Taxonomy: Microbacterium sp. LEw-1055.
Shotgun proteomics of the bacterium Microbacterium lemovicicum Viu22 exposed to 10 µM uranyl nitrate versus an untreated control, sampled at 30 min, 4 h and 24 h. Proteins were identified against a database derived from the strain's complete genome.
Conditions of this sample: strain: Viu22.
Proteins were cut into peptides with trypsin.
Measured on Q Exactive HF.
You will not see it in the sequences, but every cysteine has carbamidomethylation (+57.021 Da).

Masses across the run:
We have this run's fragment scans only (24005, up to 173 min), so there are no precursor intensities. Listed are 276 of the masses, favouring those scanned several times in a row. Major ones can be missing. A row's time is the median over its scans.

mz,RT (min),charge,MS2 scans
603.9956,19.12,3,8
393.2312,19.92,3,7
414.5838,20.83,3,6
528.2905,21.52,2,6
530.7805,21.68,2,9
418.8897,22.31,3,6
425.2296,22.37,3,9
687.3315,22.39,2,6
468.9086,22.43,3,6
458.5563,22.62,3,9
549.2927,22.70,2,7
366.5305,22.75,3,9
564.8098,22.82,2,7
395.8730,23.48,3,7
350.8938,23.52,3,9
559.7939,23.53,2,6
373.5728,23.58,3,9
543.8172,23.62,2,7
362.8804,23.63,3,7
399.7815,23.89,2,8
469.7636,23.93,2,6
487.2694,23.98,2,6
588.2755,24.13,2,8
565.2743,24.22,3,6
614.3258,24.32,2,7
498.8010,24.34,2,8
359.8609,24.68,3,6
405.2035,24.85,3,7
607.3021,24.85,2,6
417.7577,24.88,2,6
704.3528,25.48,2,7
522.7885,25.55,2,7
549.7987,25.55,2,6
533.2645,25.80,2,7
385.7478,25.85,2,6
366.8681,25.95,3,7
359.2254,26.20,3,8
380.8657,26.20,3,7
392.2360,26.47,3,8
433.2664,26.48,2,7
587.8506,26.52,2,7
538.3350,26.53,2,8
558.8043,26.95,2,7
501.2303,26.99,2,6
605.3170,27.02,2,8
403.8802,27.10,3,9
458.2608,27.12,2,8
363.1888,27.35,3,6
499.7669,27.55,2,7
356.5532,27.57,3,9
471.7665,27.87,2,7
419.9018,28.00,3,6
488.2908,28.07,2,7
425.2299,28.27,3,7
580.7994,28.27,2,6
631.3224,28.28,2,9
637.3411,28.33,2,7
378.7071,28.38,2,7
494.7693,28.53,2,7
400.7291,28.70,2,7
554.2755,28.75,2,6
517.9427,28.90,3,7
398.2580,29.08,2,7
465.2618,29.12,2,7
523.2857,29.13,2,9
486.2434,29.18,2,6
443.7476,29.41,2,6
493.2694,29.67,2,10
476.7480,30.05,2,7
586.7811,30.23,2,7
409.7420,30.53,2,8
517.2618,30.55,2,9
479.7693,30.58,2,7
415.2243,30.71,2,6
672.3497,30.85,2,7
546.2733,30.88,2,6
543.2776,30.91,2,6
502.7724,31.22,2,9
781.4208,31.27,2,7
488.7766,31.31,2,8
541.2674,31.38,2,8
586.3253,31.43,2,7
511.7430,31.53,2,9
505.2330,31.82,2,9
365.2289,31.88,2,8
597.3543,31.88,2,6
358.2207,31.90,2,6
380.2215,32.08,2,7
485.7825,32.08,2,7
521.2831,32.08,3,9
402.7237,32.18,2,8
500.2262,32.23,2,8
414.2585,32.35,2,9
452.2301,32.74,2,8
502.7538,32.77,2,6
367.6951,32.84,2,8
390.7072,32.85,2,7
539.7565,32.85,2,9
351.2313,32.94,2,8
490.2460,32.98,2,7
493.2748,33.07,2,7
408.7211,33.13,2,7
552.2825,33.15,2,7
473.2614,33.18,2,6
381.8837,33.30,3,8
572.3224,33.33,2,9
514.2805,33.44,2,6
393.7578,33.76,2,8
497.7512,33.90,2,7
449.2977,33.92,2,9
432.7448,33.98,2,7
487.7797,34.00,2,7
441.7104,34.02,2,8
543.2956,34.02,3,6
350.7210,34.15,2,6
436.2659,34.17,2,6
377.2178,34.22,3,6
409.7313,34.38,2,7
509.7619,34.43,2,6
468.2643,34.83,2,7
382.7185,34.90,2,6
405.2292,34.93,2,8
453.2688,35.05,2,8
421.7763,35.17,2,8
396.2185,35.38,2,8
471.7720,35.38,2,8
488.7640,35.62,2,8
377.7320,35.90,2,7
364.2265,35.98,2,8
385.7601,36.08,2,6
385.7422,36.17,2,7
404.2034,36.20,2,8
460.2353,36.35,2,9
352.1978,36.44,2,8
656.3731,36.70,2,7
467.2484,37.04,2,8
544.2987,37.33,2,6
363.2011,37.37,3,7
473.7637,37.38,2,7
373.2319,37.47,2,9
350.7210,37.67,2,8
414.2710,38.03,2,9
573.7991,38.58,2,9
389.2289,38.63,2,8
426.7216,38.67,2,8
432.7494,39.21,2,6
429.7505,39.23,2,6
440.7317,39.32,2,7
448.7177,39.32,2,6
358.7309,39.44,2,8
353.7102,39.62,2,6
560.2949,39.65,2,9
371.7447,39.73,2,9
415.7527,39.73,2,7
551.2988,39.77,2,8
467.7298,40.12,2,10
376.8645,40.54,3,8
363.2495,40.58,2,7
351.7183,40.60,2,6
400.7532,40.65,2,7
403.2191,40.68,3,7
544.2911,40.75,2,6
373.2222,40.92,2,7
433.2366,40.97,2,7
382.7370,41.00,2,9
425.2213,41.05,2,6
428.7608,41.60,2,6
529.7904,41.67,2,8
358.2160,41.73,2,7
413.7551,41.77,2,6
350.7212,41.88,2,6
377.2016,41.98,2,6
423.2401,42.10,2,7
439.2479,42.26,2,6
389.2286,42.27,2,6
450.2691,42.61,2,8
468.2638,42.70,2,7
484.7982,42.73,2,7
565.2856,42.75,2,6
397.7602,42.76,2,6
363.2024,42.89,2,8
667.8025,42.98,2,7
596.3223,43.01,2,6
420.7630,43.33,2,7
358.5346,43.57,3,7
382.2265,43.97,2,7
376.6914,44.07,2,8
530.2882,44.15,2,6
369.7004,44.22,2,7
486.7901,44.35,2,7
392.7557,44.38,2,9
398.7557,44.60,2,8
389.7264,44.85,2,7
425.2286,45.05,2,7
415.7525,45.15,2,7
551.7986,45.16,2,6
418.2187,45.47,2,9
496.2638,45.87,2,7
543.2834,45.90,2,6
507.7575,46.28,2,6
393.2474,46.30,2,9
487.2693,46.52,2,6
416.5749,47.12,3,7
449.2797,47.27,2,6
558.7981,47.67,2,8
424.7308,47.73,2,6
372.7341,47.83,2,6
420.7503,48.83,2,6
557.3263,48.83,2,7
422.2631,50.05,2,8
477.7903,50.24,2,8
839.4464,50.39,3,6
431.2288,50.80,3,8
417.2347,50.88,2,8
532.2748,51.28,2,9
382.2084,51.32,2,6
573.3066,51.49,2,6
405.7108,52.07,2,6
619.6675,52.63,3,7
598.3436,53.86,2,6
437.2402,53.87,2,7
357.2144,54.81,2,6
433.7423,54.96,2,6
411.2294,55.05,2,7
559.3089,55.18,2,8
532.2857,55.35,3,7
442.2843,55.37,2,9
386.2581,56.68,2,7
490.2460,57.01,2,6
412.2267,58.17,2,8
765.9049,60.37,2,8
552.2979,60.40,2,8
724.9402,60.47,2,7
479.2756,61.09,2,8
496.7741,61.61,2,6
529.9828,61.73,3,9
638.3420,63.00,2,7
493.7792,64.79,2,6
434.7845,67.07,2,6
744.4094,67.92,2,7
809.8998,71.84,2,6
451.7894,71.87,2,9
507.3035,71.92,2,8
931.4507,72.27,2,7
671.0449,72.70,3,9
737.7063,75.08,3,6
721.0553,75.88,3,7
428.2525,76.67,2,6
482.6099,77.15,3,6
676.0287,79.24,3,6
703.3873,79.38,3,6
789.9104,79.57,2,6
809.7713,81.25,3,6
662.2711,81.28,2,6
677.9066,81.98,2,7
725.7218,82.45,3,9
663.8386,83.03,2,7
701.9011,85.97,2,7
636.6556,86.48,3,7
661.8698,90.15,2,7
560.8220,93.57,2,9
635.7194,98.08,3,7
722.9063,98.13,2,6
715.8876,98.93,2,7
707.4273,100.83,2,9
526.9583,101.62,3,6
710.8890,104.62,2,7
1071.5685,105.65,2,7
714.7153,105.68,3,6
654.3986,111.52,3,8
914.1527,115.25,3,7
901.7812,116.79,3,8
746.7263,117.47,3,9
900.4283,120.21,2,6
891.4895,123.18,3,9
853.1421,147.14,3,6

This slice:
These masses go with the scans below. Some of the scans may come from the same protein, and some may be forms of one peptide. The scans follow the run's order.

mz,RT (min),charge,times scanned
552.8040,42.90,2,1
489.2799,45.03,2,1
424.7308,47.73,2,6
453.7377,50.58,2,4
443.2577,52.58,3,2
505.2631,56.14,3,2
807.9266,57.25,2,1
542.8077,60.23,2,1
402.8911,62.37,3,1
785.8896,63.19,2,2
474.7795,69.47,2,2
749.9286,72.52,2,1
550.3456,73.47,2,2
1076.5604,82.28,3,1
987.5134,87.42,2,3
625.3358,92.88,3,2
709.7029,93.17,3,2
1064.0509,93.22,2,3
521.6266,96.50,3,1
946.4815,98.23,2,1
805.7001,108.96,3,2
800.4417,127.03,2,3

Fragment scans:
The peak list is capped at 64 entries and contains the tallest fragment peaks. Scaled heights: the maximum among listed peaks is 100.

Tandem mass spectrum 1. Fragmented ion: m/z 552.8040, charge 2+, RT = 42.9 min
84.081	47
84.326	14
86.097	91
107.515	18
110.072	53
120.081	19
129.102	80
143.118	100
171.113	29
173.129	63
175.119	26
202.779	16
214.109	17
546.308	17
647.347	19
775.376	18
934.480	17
Ions assigned:
143.118: a2
86.097: Imm-L/I
171.113: b2
175.119: y1
647.347: y7
Best candidate: AVSSLTSGLGGR
Confidence in the match: 0.90

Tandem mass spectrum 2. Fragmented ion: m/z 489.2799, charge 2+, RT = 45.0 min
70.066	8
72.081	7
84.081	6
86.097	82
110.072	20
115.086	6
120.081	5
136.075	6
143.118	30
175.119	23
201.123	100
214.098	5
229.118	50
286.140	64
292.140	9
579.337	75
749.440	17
Ions assigned:
201.123: a2
86.097: Imm-L/I
579.337: y5
286.140: b3
229.118: b2
175.119: y1
110.072: Imm-H
749.440: y7
292.140: int(PGH)
70.066: Imm-P
Best candidate: DIGIPGHLR
Confidence in the match: 0.98

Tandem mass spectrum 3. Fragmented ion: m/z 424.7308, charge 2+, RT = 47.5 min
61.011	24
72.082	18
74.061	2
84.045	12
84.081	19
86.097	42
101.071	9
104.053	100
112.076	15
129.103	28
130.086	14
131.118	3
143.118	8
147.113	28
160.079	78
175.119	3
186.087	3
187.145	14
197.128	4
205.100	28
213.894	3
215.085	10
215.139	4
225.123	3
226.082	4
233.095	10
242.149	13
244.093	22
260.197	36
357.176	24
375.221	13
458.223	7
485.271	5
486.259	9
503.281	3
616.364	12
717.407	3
Ions assigned:
104.053: Imm-M
86.097: Imm-L/I
260.197: y2
205.100: a2
129.103: y1-H2O
147.113: y1
357.176: int(LQD)
244.093: int(QD)
84.081: Imm-K-NH3
130.086: y1-NH3
187.145: int(TL-CO)
375.221: y3
242.149: int(LQ)
84.045: Imm-Q-NH3
616.364: y5
233.095: b2
215.085: b2-H2O
486.259: y4-NH3
101.071: Imm-Q
458.223: int(TLQD)
485.271: y4-H2O
197.128: int(TL-H2O)
215.139: int(TL)
717.407: y6
503.281: y4
74.061: Imm-T
Best candidate: MTLQDLK
Confidence in the match: 0.99

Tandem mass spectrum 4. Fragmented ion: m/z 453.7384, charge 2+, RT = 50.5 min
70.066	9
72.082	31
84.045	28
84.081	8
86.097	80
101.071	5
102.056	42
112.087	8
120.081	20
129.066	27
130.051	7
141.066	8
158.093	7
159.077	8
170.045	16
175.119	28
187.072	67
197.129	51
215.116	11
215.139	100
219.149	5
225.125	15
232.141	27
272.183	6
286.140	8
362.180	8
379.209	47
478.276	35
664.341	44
Ions assigned:
215.139: a2
86.097: Imm-L/I
187.072: int(GE)
379.209: y3
664.341: y6
102.056: a1
478.276: y4
72.082: Imm-V
175.119: y1
84.045: Imm-E-H2O
232.141: y2
120.081: Imm-F
225.125: b2-H2O
215.116: y2-NH3
159.077: int(GE-CO)
112.087: Imm-R-NH3
362.180: y3-NH3
286.140: int(GEV)
158.093: y1-NH3
Best candidate: EIGEVFGR
Confidence in the match: 0.99

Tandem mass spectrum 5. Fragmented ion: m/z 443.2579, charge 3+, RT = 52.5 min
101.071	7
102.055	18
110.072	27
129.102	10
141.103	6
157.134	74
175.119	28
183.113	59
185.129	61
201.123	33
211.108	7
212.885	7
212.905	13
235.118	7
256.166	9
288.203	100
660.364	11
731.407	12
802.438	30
Ions assigned:
288.203: y2
157.134: int(IA-CO)
185.129: int(IA)
201.123: a2
802.438: y7
175.119: y1
102.055: a1
731.407: y6
660.364: y5
256.166: int(ALA)
211.108: b2-H2O
Best candidate: EVIALAAEKDLR
Confidence in the match: 0.90

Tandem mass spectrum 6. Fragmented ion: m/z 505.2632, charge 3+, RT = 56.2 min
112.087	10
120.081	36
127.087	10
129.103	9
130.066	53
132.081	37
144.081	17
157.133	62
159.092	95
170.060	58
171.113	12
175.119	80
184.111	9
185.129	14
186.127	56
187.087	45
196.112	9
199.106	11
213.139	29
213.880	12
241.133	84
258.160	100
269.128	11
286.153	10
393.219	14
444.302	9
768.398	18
Ions assigned:
258.160: a2
159.092: Imm-W
175.119: y1
768.398: y6-NH3
393.219: y6²⁺
112.087: Imm-R-NH3
286.153: b2
444.302: y3
Best candidate: WVALSGDPEDIRR
Confidence in the match: 0.90

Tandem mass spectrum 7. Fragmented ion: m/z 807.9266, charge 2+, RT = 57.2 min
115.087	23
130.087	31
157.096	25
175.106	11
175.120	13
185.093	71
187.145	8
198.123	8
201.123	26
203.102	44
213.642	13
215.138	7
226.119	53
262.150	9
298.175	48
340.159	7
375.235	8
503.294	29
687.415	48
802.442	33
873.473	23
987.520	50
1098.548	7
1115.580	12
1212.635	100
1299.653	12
Ions assigned:
1212.635: y11
185.093: b2-H2O
226.119: int(PQ)
987.520: y9
687.415: y6
298.175: b3-H2O
203.102: b2
802.442: y7
503.294: y4
201.123: int(LS)
873.473: y8
175.120: y1
1115.580: y10
175.106: a2
262.150: y2
198.123: int(PQ-CO)
375.235: y3
187.145: int(TL-CO)
340.159: int(PQN)
1098.548: y10-NH3
215.138: int(TL)
Best candidate: TTLSPQNADAIQLSR
Confidence in the match: 0.99

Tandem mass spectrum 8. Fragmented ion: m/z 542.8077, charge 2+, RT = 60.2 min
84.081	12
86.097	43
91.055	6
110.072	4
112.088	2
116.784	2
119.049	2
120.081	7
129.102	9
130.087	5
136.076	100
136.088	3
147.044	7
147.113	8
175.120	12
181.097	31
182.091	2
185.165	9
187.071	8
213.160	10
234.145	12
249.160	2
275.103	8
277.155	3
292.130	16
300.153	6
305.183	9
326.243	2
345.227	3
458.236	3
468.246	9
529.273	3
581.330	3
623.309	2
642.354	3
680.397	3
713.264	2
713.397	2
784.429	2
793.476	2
Ions assigned:
136.076: Imm-Y
86.097: Imm-L/I
292.130: b2
234.145: y2
84.081: Imm-K-NH3
213.160: int(LV)
468.246: y4
129.102: y1-H2O
305.183: y3
185.165: int(LV-CO)
275.103: b2-NH3
147.113: y1
130.087: y1-NH3
680.397: y6
581.330: y5
277.155: int(IY)
249.160: int(IY-CO)
326.243: int(LVI)
793.476: y7
Best candidate: YQLVIYASK
Confidence in the match: 0.99
Further peaks fit a co-eluting peptide: DALAALAPADR, charge 2, m/z 542.29; its peaks: y1 175.120, b2 187.071, b3 300.153, y4 458.236, y5 529.273, y6 642.354, y7 713.397, y8 784.429

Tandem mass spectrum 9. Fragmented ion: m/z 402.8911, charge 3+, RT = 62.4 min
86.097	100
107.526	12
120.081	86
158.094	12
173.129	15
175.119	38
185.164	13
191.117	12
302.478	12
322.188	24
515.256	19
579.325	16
Ions assigned:
86.097: Imm-L/I
120.081: Imm-F
175.119: y1
322.188: y2
515.256: b5
579.325: y5
158.094: y1-NH3
Best candidate: SVRDGLGSLFR
Confidence in the match: 0.90

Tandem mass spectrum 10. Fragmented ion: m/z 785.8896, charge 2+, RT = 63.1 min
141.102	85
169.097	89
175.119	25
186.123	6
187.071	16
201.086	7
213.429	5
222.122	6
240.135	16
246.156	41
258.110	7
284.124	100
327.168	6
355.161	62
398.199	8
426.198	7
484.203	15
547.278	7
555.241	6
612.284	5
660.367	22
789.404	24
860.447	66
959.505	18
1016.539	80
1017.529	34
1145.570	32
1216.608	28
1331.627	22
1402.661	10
Ions assigned:
284.124: int(PAD)
169.097: b2
141.102: a2
1016.539: y10
860.447: y8
355.161: b4
246.156: y2
1145.570: y11
1216.608: y12
175.119: y1
789.404: y7
660.367: y6
1331.627: y13
959.505: y9
187.071: int(AD)
240.135: b3
484.203: int(PADAE)
1402.661: y14
547.278: y5
201.086: int(AE)
426.198: b5
258.110: int(ADA)
327.168: a4
555.241: b6
222.122: b3-H2O
Best candidate: APADAEGVAELTAEAR
Confidence in the match: 0.99

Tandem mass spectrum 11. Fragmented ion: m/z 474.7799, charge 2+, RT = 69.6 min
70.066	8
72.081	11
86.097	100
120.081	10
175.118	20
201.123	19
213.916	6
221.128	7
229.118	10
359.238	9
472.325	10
Ions assigned:
86.097: Imm-L/I
175.118: y1
201.123: a2
120.081: Imm-F
229.118: b2
472.325: y4
359.238: y3
Best candidate: LDTFLIAR
Confidence in the match: 0.99

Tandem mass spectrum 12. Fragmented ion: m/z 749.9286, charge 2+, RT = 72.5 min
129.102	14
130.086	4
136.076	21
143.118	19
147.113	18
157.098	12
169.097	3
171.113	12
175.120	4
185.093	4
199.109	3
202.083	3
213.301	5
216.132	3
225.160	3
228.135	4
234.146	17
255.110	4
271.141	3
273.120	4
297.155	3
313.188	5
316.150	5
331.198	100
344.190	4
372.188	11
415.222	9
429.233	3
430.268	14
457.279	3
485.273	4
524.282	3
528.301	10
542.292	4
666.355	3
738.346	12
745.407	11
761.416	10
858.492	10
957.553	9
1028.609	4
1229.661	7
Ions assigned:
331.198: y3
143.118: int(GI-CO)
147.113: y1
234.146: y2
129.102: a2
430.268: y4
157.098: b2
171.113: int(GI)
745.407: y7
858.492: y8
415.222: int(TDVV)
957.553: y9
1229.661: y13
316.150: int(TDV)
313.188: y3-H2O
185.093: int(PS)
273.120: int(GGSA)
130.086: y1-NH3
228.135: int(GIG)
1028.609: y10
542.292: b7
524.282: b7-H2O
202.083: int(GGS)
429.233: int(VITD)
216.132: y2-H2O
Best candidate: VGIGGSAVITDVVPSK
Confidence in the match: 0.99

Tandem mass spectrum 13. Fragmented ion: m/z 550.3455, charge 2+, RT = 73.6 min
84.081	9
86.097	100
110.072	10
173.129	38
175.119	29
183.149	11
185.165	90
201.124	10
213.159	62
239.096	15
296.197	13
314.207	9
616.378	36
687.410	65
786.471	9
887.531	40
Ions assigned:
86.097: Imm-L/I
185.165: a2
687.410: y6
213.159: b2
887.531: y8
173.129: int(TV-CO)
616.378: y5
175.119: y1
296.197: b3-H2O
201.124: int(TV)
314.207: b3
Best candidate: VLTVASIIQR
Confidence in the match: 0.99

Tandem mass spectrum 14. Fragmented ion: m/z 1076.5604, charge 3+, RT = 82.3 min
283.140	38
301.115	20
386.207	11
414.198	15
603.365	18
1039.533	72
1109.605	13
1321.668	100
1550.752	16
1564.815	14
Ions assigned:
1321.668: y12
1039.533: y9
283.140: int(QPG)
301.115: b4
603.365: y5
414.198: b5
1564.815: b16
1109.605: b11
Best candidate: AGGDIVLERPTPGMAVLTQPGQPSHDLAFPR
Confidence in the match: 0.90

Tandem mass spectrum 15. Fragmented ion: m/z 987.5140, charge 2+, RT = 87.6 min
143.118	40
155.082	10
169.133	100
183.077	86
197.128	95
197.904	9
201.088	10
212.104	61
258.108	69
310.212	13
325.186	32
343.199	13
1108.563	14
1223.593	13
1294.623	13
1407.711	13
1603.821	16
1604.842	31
Ions assigned:
183.077: b2-H2O
258.108: b3
1603.821: y16
1108.563: y11
1294.623: y13
310.212: int(IPV)
1223.593: y12
1407.711: y14
201.088: b2
Best candidate: EAGIPVIADGGLQYSGDIAK
Confidence in the match: 0.90

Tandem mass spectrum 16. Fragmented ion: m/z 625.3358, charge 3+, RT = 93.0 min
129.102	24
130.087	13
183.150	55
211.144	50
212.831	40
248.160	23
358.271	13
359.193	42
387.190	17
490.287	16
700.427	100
Ions assigned:
700.427: y6
183.150: int(LP-CO)
211.144: int(LP)
359.193: y3-H2O
129.102: y1-H2O
248.160: y2
387.190: b4
490.287: y4
130.087: y1-NH3
Best candidate: LSDALGAGSMTGLPIIETK
Confidence in the match: 0.60
Next best: anything else - 0.40

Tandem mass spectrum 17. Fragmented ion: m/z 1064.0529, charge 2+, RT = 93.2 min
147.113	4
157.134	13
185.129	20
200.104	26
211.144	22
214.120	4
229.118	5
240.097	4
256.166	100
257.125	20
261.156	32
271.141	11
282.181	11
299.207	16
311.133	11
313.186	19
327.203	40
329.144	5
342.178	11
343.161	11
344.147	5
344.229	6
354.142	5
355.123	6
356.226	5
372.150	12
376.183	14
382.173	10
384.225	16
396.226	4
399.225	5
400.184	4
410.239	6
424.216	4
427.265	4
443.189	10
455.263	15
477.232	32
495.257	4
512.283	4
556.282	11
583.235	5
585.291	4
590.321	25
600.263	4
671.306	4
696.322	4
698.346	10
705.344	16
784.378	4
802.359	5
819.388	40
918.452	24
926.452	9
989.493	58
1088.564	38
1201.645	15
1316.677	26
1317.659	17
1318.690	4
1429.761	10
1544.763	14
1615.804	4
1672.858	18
Ions assigned:
256.166: b3
989.493: y9
819.388: y7
327.203: b4
1088.564: y10
477.232: y4
261.156: y2
200.104: int(AQ)
1316.677: y12
590.321: y5
918.452: y8
185.129: int(AL)
257.125: int(AQG)
313.186: int(LAQ)
1672.858: y16
384.225: int(ALAQ)
299.207: a4
705.344: y6
1201.645: y11
455.263: b5
376.183: y3
1544.763: y14
157.134: int(AL-CO)
372.150: int(QGAD)
343.161: int(NDL)
698.346: b8
1429.761: y13
926.452: b10
802.359: y7-NH3
399.225: int(DIVA)
344.147: int(DLD)
229.118: int(DL)
329.144: int(VND)
400.184: int(AVND)
512.283: b6
427.265: a5
1615.804: y15
147.113: y1
495.257: b6-NH3
214.120: int(VN)
Best candidate: AALAQGADLDIVAVNDLTDNK
Confidence in the match: 0.99

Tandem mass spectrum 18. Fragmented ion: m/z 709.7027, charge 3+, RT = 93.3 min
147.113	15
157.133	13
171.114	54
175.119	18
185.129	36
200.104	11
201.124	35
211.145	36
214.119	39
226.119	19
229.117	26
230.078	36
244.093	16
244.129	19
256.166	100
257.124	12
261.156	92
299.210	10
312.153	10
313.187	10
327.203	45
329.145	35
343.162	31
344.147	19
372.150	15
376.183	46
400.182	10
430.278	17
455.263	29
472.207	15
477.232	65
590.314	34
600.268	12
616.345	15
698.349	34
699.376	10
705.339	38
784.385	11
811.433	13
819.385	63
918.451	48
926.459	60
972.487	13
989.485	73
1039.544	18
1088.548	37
The same neutral mass as scan 17, in a different charge state and at about the same time. Recurring here: that scan's y3, y4, y5, y6, y7, y8, y9 and y10.
Ions assigned:
256.166: b3
261.156: y2
989.485: y9
477.232: y4
819.385: y7
926.459: b10
171.114: int(VA)
918.451: y8
376.183: y3
327.203: b4
214.119: int(VN)
705.339: y6
1088.548: y10
185.129: int(AL)
230.078: int(ND)
201.124: int(DL-CO)
329.145: int(VND)
698.349: b8
590.314: y5
343.162: int(NDL)
455.263: b5
229.117: int(DL)
244.129: y2-NH3
344.147: int(DLD)
1039.544: b11
244.093: int(GAD)
372.150: int(QGAD)
147.113: y1
157.133: int(AL-CO)
811.433: b9
257.124: int(AQG)
200.104: int(AQ)
400.182: int(AVND)
313.187: int(LAQ)
299.210: a4
Best candidate: AALAQGADLDIVAVNDLTDNK
Confidence in the match: 0.99

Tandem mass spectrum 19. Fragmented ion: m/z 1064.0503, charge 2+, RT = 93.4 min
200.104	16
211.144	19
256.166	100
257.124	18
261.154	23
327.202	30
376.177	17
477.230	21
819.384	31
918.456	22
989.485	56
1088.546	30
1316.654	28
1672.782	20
The same neutral mass as scan 18, at another charge and at about the same time. Recurring here: scan 18's b4, y2, y3, y4, y7, y8, y9 and y10.
Ions assigned:
256.166: b3
989.485: y9
819.384: y7
1088.546: y10
327.202: b4
1316.654: y12
261.154: y2
918.456: y8
477.230: y4
257.124: int(AQG)
376.177: y3
200.104: int(AQ)
Best candidate: AALAQGADLDIVAVNDLTDNK
Confidence in the match: 0.99

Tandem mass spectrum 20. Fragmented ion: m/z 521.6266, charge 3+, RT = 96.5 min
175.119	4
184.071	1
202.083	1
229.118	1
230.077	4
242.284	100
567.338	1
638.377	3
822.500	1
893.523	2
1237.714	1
Ions assigned:
175.119: y1
230.077: b2
638.377: y6
893.523: y9
822.500: y8
567.338: y5
202.083: a2
Best candidate: NDVLDIAAIAAIAHR
Confidence in the match: 0.90

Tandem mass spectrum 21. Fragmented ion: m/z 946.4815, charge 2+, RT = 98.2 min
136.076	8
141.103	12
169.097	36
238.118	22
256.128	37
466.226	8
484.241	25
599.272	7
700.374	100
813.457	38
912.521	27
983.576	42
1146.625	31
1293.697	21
Ions assigned:
700.374: y8
813.457: y9
256.128: b3
169.097: b2
1146.625: y12
912.521: y10
484.241: b5
238.118: b3-H2O
1293.697: y13
141.103: a2
466.226: b5-H2O
136.076: Imm-Y
599.272: b6
Best candidate: PASLDDFYAVIPAGGVGSR
Confidence in the match: 0.99

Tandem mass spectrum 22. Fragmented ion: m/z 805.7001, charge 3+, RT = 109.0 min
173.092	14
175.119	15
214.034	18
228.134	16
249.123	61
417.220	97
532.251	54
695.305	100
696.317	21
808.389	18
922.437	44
Ions assigned:
695.305: y6
417.220: y4
249.123: a2
532.251: y5
922.437: y8
808.389: y7
228.134: int(LN)
175.119: y1
Best candidate: FEGMDYHALNAMLNLYDANGR
Confidence in the match: 0.90

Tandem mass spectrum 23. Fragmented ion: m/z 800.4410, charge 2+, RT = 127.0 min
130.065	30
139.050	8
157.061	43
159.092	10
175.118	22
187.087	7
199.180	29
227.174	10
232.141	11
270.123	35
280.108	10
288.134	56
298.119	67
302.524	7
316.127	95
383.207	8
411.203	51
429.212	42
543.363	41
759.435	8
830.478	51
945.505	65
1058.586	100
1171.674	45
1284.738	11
Ions assigned:
1058.586: y10
316.127: b2
298.119: b2-H2O
945.505: y9
288.134: a2
830.478: y8
411.203: b3-H2O
1171.674: y11
429.212: b3
543.363: y5
199.180: int(LI-CO)
175.118: y1
1284.738: y12
232.141: y2
227.174: int(LI)
159.092: Imm-W
759.435: y7
Best candidate: EWLIIDATDVVLGR
Confidence in the match: 0.99

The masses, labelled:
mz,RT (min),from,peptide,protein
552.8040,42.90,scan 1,AVSSLTSGLGGR,-
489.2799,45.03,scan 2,DIGIPGHLR,-
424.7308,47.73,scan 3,MTLQDLK,-
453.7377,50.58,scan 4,EIGEVFGR,-
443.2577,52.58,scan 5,EVIALAAEKDLR,-
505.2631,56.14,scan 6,WVALSGDPEDIRR,-
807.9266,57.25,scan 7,TTLSPQNADAIQLSR,-
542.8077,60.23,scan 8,YQLVIYASK,rpoZ
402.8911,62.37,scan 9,SVRDGLGSLFR,-
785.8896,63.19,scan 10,APADAEGVAELTAEAR,-
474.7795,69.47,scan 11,LDTFLIAR,-
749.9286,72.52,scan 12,VGIGGSAVITDVVPSK,-
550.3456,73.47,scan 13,VLTVASIIQR,-
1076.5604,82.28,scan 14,AGGDIVLERPTPGMAVLTQPGQPSHDLAFPR,-
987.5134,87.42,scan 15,EAGIPVIADGGLQYSGDIAK,-
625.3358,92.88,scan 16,LSDALGAGSMTGLPIIETK (uncertain),-
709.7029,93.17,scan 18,AALAQGADLDIVAVNDLTDNK,-
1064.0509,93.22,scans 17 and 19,AALAQGADLDIVAVNDLTDNK,-
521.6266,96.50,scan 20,NDVLDIAAIAAIAHR,-
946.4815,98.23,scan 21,PASLDDFYAVIPAGGVGSR,-
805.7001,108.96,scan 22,FEGMDYHALNAMLNLYDANGR,-
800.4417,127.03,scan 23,EWLIIDATDVVLGR,-